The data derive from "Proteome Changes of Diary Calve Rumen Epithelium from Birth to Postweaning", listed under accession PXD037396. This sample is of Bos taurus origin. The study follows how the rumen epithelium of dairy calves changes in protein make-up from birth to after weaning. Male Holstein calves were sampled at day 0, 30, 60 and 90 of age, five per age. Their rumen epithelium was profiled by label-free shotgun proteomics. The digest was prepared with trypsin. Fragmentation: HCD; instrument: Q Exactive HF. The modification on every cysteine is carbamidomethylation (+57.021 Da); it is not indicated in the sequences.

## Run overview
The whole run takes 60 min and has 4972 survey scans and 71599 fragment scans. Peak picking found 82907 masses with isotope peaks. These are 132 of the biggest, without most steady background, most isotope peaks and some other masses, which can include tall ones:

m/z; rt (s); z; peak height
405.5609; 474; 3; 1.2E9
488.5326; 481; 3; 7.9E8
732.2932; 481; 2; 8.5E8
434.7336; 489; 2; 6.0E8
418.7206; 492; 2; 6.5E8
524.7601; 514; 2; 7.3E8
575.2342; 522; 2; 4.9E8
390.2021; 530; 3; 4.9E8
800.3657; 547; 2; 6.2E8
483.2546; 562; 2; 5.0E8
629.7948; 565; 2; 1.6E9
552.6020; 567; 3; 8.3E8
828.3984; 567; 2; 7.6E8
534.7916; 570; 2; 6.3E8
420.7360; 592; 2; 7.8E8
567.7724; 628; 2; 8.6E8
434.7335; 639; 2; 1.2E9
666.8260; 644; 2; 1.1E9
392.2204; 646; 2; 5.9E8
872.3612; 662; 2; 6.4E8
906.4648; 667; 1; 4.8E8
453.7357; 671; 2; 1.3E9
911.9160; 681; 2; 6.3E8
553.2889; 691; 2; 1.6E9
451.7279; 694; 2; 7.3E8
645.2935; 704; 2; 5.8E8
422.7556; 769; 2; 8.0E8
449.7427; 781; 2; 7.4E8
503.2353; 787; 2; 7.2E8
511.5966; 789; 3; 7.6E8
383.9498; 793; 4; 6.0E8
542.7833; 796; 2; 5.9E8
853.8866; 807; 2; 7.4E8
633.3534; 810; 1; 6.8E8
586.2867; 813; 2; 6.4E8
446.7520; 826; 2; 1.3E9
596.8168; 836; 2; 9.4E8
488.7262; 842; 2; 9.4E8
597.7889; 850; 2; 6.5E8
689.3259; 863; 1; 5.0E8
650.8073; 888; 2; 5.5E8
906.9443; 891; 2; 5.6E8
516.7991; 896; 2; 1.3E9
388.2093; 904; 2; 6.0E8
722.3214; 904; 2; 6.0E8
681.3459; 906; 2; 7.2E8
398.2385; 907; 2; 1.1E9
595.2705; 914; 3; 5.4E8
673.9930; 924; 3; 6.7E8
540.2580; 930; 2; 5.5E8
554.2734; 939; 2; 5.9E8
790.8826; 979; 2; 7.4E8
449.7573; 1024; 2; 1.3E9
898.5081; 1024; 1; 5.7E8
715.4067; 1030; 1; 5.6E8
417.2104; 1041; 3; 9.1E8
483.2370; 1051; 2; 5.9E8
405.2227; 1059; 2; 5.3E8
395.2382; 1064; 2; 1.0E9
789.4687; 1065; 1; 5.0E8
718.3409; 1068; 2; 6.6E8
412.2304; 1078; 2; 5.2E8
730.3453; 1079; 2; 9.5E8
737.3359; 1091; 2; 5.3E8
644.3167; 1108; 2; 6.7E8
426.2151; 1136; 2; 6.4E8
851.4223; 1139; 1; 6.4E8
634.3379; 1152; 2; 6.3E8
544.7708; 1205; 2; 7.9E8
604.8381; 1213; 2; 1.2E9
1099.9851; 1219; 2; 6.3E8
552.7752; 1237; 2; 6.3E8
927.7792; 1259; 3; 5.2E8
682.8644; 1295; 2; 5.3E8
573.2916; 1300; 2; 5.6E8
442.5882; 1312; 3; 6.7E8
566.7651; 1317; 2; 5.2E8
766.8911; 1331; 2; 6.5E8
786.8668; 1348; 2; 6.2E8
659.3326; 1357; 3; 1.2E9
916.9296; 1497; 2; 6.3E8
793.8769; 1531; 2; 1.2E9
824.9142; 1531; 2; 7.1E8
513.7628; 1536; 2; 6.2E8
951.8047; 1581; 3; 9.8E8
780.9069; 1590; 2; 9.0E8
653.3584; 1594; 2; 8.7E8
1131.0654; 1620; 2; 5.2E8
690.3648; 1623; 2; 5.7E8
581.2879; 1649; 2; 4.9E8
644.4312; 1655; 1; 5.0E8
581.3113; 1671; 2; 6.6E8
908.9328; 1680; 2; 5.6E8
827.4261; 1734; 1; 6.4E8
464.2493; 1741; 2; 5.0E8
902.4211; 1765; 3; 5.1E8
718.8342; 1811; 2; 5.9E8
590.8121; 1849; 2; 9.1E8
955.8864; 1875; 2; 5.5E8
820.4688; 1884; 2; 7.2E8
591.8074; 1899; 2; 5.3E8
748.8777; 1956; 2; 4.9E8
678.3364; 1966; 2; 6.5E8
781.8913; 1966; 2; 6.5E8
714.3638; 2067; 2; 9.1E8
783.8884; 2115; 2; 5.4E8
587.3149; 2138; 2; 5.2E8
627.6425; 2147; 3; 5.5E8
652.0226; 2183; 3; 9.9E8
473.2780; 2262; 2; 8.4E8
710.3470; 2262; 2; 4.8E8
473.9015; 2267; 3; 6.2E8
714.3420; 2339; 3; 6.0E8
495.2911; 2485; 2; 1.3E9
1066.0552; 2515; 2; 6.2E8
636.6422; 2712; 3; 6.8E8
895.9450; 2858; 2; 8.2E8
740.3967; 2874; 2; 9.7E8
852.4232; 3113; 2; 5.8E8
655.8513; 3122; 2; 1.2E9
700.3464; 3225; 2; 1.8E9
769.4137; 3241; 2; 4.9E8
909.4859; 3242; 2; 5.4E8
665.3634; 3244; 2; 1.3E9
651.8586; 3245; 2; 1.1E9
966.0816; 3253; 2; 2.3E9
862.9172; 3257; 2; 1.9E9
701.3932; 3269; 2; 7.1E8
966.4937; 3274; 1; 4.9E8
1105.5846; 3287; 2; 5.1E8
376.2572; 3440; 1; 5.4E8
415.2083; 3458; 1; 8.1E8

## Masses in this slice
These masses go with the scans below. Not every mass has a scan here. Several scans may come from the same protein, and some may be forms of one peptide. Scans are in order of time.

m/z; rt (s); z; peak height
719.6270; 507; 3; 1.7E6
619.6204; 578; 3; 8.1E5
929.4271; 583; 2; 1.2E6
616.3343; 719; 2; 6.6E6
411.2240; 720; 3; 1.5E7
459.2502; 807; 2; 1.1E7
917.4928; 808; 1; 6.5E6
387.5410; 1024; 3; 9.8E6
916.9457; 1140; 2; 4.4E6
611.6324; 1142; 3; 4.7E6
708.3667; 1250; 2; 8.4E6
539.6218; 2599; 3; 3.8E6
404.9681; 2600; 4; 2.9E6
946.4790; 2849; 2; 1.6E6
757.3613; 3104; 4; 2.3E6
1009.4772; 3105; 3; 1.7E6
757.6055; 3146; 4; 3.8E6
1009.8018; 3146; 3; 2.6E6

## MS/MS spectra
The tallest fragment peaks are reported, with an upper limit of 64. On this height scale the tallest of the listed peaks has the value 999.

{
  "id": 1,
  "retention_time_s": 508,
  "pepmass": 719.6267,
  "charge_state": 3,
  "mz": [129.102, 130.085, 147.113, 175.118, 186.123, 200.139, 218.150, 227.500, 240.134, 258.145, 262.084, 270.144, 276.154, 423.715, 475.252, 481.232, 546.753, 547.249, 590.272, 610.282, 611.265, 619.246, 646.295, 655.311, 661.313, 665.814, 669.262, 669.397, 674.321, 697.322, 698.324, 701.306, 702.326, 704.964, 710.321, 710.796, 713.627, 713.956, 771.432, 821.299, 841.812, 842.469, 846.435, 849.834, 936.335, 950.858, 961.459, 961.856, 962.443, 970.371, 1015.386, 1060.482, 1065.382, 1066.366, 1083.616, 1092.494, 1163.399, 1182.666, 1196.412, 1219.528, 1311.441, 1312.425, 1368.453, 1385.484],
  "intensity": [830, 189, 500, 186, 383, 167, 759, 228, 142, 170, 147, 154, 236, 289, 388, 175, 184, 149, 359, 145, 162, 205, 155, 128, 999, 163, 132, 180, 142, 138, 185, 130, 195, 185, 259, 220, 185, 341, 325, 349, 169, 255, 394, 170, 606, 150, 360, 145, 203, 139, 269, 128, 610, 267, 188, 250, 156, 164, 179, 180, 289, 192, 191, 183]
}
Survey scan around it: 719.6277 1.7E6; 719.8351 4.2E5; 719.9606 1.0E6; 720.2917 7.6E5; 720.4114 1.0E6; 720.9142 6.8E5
ID: KGASDCSDDEMDGKADGAEAK - very strong
Source protein: Myosin-9 (MYH9, F1MQ37)
Ion assignments: 661.31 -> y7+, 129.10 -> y1-H2O+, 218.15 -> y2+, 1065.38 -> b10+, 936.34 -> b9+, 147.11 -> y1+, 846.44 -> y9+, 475.25 -> y5+, 186.12 -> b2+, 961.46 -> y10+, 590.27 -> y6+, 821.30 -> b8+, 713.96 -> parent-NH3+++, 1311.44 -> b12+, 423.72 -> y9++, 1092.49 -> y11+, 619.25 -> b6+, 1368.45 -> b13+, 130.09 -> y1-NH3+, 713.63 -> parent-H2O+++, 546.75 -> y11++, 1196.41 -> b11+, 481.23 -> y10++, 849.83 -> y16++, 841.81 -> b16++, 200.14 -> y2-H2O+, 611.27 -> y12++, 950.86 -> y18++, 961.86 -> b19-NH3++, 240.13 -> b3-NH3+, 970.37 -> b19++

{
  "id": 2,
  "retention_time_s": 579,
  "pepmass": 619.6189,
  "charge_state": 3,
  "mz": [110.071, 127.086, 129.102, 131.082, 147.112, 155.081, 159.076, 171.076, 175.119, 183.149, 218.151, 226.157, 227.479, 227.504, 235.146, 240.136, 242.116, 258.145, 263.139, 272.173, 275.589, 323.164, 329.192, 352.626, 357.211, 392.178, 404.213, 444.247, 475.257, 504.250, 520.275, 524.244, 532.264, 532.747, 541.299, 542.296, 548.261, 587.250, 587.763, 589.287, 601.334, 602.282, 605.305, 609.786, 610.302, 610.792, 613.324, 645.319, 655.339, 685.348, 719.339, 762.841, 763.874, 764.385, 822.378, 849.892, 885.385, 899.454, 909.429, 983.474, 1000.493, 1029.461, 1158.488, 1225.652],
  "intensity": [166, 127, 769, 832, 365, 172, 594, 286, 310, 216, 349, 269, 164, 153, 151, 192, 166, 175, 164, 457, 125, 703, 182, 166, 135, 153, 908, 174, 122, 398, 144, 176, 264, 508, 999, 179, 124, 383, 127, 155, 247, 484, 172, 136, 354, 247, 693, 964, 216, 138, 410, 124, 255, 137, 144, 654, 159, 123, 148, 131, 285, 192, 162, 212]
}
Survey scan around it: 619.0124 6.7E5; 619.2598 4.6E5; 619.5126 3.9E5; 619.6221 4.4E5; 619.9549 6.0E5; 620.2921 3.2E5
ID: SAGDGEDPKTETQPPEAK - very strong
Source protein: BAG family molecular chaperone regulator 3 (BAG3, F1MIU2)
Ion assignments: 541.30 -> y5+, 131.08 -> a2+, 129.10 -> y1-H2O+, 613.32 -> y11++, 849.89 -> y16++, 159.08 -> b2+, 147.11 -> y1+, 218.15 -> y2+, 1000.49 -> y9+, 763.87 -> y14++, 1225.65 -> y11+, 444.25 -> y4+, 685.35 -> int PKTETQ, 983.47 -> y9-NH3+, 899.45 -> y8+

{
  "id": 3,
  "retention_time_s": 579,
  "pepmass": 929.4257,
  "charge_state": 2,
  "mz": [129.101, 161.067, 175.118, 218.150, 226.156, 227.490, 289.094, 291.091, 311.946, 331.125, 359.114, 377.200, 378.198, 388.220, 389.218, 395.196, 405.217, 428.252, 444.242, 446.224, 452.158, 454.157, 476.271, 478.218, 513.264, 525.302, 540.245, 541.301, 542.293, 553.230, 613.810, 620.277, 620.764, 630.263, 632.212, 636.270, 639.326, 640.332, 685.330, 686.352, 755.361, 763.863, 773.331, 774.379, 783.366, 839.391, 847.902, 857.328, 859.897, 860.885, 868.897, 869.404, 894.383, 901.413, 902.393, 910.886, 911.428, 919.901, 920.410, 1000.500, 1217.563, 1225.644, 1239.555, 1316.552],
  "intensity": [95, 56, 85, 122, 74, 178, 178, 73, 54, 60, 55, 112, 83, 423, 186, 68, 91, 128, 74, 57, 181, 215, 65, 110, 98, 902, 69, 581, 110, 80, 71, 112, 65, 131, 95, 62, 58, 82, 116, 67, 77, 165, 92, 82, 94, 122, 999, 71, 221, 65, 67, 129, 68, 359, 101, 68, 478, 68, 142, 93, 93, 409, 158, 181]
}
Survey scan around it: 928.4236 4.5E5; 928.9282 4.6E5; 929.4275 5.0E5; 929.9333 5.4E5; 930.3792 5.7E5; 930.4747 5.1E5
ID: SAGDGEDPKTETQPPEAK via the M+1 peak - moderate
Source protein: BAG family molecular chaperone regulator 3 (BAG3, F1MIU2), if the peptide is right
Ion assignments: 541.30 -> y5+, 1225.64 -> y11+, 1316.55 -> b13+, 763.86 -> y14++, 920.41 -> parent-NH3++, 218.15 -> y2+, 632.21 -> b7+, 129.10 -> y1-H2O+, 1000.50 -> y9+, 755.36 -> y14-NH3++, 444.24 -> y4+, 395.20 -> int PPEA, 331.13 -> b4+

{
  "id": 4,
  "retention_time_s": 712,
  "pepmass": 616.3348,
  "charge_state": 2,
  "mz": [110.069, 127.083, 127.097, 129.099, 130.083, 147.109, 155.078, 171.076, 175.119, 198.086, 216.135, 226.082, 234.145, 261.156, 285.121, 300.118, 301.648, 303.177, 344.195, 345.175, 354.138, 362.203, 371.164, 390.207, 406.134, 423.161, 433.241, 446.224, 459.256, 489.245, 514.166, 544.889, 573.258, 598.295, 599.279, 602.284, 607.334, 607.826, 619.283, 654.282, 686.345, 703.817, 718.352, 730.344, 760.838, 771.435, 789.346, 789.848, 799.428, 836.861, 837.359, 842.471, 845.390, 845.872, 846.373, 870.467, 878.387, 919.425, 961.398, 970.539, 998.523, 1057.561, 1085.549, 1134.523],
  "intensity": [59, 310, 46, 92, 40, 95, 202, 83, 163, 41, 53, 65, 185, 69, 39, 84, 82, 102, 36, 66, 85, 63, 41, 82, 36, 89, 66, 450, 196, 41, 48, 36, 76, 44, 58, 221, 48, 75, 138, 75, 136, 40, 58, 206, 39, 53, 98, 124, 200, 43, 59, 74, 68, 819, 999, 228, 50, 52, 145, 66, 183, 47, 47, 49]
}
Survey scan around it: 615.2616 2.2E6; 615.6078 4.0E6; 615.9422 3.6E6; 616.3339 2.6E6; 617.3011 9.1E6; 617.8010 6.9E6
ID: ASREEILAQSK - very strong
Source protein: Myosin-9 (MYH9, F1MQ37)
Ion assignments: 870.47 -> b8+, 799.43 -> b7+, 459.26 -> y8++, 234.15 -> y2+, 998.52 -> b9+, 686.35 -> b6+, 573.26 -> b5+, 607.83 -> parent-NH3++, 842.47 -> a8+, 345.18 -> y3-NH3+, 433.24 -> y4+, 362.20 -> y3+, 771.44 -> a7+, 216.14 -> y2-H2O+, 607.33 -> parent-H2O++, 1085.55 -> b10+, 1057.56 -> a10+, 344.20 -> y3-H2O+

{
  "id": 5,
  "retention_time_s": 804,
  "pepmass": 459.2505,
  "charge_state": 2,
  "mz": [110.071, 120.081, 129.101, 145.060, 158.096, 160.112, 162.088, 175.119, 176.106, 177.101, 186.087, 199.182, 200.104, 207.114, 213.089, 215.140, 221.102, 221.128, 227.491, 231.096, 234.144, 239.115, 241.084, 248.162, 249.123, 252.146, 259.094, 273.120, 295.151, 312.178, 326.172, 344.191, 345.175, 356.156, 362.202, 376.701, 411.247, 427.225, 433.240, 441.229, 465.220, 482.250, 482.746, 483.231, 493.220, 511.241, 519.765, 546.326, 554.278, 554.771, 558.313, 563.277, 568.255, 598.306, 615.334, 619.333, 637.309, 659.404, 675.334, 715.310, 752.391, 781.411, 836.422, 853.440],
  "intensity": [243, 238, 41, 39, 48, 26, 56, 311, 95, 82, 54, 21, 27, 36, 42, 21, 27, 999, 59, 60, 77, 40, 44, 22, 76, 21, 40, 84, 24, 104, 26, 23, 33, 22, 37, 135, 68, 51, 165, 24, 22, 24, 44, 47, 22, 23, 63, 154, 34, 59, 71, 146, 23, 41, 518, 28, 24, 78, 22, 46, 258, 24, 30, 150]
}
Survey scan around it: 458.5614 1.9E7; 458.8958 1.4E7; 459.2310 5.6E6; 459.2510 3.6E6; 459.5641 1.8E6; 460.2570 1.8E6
Against scan 4, this peptide measures about 314.17 Da lighter. Shared peaks include that scan's y2+, y3+ and y4+. Shifted by that mass: scan 4's b5+ to 259.09 (b2+ here).
ID: EEILAQSK - strong
Source protein: Myosin-9 (MYH9, F1MQ37)
Ion assignments: 433.24 -> y4+, 546.33 -> y5+, 659.40 -> y6+, 234.14 -> y2+, 231.10 -> a2+, 241.08 -> b2-H2O+, 129.10 -> y1-H2O+, 259.09 -> b2+, 362.20 -> y3+, 345.18 -> y3-NH3+, 344.19 -> y3-H2O+

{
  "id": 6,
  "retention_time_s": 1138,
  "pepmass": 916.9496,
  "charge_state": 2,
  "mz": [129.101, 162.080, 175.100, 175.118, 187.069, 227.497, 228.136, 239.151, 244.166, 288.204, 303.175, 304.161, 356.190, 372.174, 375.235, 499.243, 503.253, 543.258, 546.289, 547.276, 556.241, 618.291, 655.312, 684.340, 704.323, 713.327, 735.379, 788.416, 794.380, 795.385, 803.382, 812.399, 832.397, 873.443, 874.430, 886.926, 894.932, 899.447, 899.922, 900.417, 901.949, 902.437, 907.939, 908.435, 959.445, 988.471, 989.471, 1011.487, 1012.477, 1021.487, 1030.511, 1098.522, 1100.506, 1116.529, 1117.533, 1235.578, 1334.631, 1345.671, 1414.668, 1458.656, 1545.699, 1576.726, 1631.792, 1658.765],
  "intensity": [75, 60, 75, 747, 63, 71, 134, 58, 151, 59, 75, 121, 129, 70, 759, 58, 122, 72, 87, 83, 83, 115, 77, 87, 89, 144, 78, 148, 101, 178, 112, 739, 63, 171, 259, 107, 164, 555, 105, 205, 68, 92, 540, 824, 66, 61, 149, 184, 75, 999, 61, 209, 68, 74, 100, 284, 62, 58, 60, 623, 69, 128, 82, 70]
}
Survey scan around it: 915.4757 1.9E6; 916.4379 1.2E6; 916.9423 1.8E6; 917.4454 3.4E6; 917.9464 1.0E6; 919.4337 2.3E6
ID: GIEQAVHSHAVAEEEAR - very strong
Source protein: a variant or close relative of MICOS complex subunit MIC60 (IMMT, F1MXX0)
Ion assignments: 908.44 -> parent-NH3++, 175.12 -> y1+, 907.94 -> parent-H2O++, 1235.58 -> y11+, 874.43 -> y8+, 1098.52 -> y10+, 1011.49 -> y9+, 618.29 -> y11++, 803.38 -> y7+, 794.38 -> b15++, 704.32 -> y6+, 735.38 -> b7+, 1658.77 -> b16+, 1334.63 -> y12+, 1030.51 -> b10+, 499.24 -> b5+

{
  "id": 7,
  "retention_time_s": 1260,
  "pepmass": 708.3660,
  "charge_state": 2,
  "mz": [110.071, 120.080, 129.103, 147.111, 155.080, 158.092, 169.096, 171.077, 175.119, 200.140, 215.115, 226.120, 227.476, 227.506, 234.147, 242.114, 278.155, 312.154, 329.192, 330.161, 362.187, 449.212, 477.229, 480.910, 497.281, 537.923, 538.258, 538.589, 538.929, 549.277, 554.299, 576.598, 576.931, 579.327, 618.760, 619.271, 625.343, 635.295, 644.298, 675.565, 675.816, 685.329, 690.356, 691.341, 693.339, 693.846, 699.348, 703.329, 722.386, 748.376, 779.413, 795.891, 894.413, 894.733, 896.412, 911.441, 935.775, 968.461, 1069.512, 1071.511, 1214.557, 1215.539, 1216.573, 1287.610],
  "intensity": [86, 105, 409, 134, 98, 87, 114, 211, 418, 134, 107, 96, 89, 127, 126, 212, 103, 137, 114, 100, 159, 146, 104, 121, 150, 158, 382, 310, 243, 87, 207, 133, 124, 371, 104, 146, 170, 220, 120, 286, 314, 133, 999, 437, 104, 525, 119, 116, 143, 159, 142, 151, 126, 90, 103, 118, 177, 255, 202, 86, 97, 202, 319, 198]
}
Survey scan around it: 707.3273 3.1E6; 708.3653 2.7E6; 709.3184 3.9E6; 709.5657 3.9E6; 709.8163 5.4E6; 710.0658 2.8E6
ID: KAFTGYLGTDQSK - very strong
Source protein: S-formylglutathione hydrolase (ESD, Q08E20)
Ion assignments: 129.10 -> y1-H2O+, 1216.57 -> y11+, 968.46 -> y9+, 635.30 -> y6+, 1069.51 -> y10+, 1287.61 -> y12+, 748.38 -> y7+, 200.14 -> b2+, 147.11 -> y1+, 234.15 -> y2+, 894.41 -> y8-NH3+, 699.35 -> parent-H2O++, 911.44 -> y8+, 329.19 -> b3-H2O+, 120.08 -> imm F, 477.23 -> y4+

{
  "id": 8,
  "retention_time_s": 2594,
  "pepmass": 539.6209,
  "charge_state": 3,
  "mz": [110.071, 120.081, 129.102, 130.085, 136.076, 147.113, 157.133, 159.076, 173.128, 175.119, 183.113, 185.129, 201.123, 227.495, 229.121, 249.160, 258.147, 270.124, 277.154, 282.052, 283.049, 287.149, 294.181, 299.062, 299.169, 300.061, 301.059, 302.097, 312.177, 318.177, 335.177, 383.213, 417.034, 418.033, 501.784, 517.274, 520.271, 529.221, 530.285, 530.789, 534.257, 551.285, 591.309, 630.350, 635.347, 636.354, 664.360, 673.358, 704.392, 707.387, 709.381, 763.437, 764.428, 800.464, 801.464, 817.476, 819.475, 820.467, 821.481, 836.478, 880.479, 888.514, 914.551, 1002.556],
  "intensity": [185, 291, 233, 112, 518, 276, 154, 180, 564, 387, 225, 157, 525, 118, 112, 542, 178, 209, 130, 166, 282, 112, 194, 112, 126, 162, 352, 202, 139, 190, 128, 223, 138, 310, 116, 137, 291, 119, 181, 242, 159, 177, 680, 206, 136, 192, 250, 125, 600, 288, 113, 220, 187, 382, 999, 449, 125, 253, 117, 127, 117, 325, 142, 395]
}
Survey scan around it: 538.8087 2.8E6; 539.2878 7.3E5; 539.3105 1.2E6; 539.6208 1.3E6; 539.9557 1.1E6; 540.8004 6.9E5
ID: LSADDLNALIAHAHR - very strong
Source protein: MICOS complex subunit MIC60 (IMMT, F1MXX0)
Ion assignments: 591.31 -> y5+, 704.39 -> y6+, 173.13 -> a2+, 201.12 -> b2+, 817.48 -> y7+, 1002.56 -> y9+, 175.12 -> y1+, 888.51 -> y8+, 520.27 -> y4+, 183.11 -> b2-H2O+, 383.21 -> y3+, 302.10 -> int ADD, 110.07 -> imm H, 312.18 -> y2+, 299.17 -> int LNA, 501.78 -> y9++

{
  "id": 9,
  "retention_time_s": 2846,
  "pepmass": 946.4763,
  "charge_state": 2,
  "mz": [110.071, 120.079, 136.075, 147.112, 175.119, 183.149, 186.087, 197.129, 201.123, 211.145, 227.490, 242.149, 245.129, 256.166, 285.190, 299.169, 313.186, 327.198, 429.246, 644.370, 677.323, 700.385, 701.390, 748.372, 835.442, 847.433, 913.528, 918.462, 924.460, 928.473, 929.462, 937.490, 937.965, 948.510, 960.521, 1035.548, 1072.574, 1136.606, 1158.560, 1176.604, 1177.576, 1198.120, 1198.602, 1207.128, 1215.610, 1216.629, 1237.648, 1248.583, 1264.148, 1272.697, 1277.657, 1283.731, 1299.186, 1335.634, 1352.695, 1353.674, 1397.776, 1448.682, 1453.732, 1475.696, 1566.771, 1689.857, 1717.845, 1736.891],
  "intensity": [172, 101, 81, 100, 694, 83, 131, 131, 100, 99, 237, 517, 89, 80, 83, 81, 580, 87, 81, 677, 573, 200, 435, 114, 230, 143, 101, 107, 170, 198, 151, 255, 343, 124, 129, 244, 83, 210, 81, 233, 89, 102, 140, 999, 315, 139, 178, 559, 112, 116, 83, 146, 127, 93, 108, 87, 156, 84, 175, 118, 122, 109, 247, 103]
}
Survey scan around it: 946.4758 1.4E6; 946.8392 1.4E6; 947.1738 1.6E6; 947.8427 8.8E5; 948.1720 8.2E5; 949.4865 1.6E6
ID: ANLQIDQLNTDLNLER with a sodium ion in place of a proton (+21.982 Da); the site is not settled - very weak
Source protein: Myosin-9 (MYH9, F1MQ37), if the peptide is right
Ion assignments: 175.12 -> y1+, 644.37 -> y5+, 677.32 -> b6+, 1248.58 -> b11+, 937.97 -> parent-NH3++, 1215.61 -> y10+, 1717.85 -> b15+, 1198.60 -> y10-NH3+, 186.09 -> b2+, 1475.70 -> b13+, 1689.86 -> y14-NH3+, 918.46 -> b8+, 1335.63 -> y11-NH3+, 1448.68 -> y12-NH3+, 299.17 -> b3+

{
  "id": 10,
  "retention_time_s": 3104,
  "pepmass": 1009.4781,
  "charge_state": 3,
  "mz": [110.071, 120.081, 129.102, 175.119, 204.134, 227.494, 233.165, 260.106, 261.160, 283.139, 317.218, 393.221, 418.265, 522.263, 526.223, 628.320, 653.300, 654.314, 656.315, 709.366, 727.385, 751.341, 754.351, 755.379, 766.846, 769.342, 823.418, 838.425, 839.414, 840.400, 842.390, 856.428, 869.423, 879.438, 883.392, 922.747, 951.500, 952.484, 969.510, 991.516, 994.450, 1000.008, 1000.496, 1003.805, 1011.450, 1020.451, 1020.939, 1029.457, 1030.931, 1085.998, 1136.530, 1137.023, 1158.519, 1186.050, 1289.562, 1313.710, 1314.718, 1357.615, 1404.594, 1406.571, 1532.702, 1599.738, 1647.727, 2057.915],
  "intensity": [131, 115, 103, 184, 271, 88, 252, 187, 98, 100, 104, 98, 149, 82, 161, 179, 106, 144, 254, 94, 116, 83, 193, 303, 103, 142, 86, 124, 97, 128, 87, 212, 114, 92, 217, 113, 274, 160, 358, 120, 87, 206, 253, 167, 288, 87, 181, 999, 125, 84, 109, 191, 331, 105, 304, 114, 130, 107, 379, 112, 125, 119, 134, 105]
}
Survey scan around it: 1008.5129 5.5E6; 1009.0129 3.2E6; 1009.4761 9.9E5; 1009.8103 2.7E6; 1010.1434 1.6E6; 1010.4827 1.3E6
ID: FLSNGHVTIPGQQDKDMFQETMEAFR - very strong
Source protein: Myosin-9 (MYH9, F1MQ37)
Ion assignments: 1029.46 -> y17++, 1404.59 -> y11+, 969.51 -> b9+, 1158.52 -> y9+, 1289.56 -> y10+, 755.38 -> b7+, 1011.45 -> y8+, 951.50 -> b9-H2O+, 656.32 -> b6+, 233.17 -> a2+, 883.39 -> y7+, 856.43 -> b8+, 754.35 -> y6+, 1137.02 -> b20++, 175.12 -> y1+, 1020.94 -> y17-NH3++, 628.32 -> a6+, 1003.81 -> parent-NH3+++, 526.22 -> int PGQQD, 952.48 -> b9-NH3+, 654.31 -> int PGQQDK, 1647.73 -> y13+, 110.07 -> imm H, 1532.70 -> y12+, 838.43 -> b8-H2O+, 727.39 -> a7+, 120.08 -> imm F, 869.42 -> b16++, 1136.53 -> y19++, 653.30 -> y5+, 1186.05 -> y20++, 2057.92 -> y17+, 766.85 -> y12++, 283.14 -> int PGQ, 261.16 -> b2+, 393.22 -> y3+, 839.41 -> b8-NH3+, 1020.45 -> y17-H2O++, 1086.00 -> y18++, 522.26 -> y4+

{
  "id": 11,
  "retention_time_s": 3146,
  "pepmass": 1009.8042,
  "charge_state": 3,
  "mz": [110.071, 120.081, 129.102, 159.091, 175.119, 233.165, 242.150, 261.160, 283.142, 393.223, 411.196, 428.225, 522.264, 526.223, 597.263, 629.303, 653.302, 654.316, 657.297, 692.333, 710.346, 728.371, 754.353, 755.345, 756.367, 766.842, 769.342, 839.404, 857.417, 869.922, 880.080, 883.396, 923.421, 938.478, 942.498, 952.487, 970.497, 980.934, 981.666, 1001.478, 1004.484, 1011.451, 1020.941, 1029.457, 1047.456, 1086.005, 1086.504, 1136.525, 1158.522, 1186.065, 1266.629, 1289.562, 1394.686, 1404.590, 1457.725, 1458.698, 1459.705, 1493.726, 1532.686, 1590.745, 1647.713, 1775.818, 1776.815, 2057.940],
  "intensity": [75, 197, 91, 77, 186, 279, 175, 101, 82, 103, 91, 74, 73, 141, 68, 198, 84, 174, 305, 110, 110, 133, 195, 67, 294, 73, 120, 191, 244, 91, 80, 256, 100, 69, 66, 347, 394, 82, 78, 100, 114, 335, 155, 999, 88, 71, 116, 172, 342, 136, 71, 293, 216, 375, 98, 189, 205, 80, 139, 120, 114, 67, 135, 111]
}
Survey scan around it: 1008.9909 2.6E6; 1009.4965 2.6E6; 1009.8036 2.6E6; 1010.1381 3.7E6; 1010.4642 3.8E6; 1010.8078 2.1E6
Relative to scan 10, this peptide measures about 0.98 Da heavier. The peaks in common include scan 10's y11+, y12+, y12++, y13+, y17++, y18++, y19++ and y20++. Shifted by that mass, divided by the ion's charge: that scan's b6+ to 657.30, b7+ to 756.37, b8+ to 857.42, b9+ to 970.50, b16++ to 869.92.
ID: FLSN[Deamidated]GHVTIPGQQDKDMFQETMEAFR - strong
Source protein: Myosin-9 (MYH9, F1MQ37)
Ion assignments: 1029.46 -> y17++, 970.50 -> b9+, 1404.59 -> y11+, 952.49 -> b9-H2O+, 1158.52 -> y9+, 1011.45 -> y8+, 657.30 -> b6+, 756.37 -> b7+, 1289.56 -> y10+, 233.17 -> a2+, 883.40 -> y7+, 857.42 -> b8+, 629.30 -> a6+, 120.08 -> imm F, 754.35 -> y6+, 839.40 -> b8-H2O+, 175.12 -> y1+, 654.32 -> int PGQQDK, 1136.53 -> y19++, 1020.94 -> y17-NH3++, 526.22 -> int PGQQD, 1532.69 -> y12+, 1186.07 -> y20++, 728.37 -> a7+, 1086.50 -> y18++ M+1, 1647.71 -> y13+, 393.22 -> y3+, 261.16 -> b2+, 411.20 -> int PGQQ, 869.92 -> b16++, 653.30 -> y5+, 980.93 -> y16++, 283.14 -> int PGQ, 110.07 -> imm H, 766.84 -> y12++, 522.26 -> y4+, 1086.01 -> y18++, 942.50 -> a9+

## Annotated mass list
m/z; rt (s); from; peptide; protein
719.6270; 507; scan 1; KGASDCSDDEMDGKADGAEAK; MYH9
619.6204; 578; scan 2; SAGDGEDPKTETQPPEAK; BAG3
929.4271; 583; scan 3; SAGDGEDPKTETQPPEAK via the M+1 peak (uncertain); BAG3, if the peptide is right
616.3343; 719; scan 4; ASREEILAQSK; MYH9
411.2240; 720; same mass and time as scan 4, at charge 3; ASREEILAQSK; MYH9
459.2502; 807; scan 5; EEILAQSK; MYH9
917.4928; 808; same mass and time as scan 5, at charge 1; EEILAQSK; MYH9
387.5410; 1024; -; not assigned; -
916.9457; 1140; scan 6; GIEQAVHSHAVAEEEAR; a variant or close relative of IMMT
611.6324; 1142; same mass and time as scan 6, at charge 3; GIEQAVHSHAVAEEEAR; a variant or close relative of IMMT
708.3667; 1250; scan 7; KAFTGYLGTDQSK; ESD
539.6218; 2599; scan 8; LSADDLNALIAHAHR; IMMT
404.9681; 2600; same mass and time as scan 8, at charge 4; LSADDLNALIAHAHR; IMMT
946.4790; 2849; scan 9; ANLQIDQLNTDLNLER, carrying a sodium ion in place of a proton (+21.982 Da) at an undetermined site (only a guess); MYH9, if the peptide is right
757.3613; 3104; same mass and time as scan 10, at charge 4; FLSNGHVTIPGQQDKDMFQETMEAFR; MYH9
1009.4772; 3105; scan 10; FLSNGHVTIPGQQDKDMFQETMEAFR; MYH9
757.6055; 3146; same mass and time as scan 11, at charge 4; FLSN[Deamidated]GHVTIPGQQDKDMFQETMEAFR; MYH9
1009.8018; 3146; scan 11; FLSN[Deamidated]GHVTIPGQQDKDMFQETMEAFR; MYH9

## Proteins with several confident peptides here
- Scans 1, 4, 5, 10 and 11: 4 peptides of Myosin-9 (MYH9, F1MQ37). These scans cover residues 302-327, 1659-1669 and 1937-1957 of its 1965 residues. Scan 9 may belong here too.
- Scans 6 and 8: 2 peptides of MICOS complex subunit MIC60 (IMMT, F1MXX0) or of its close relatives.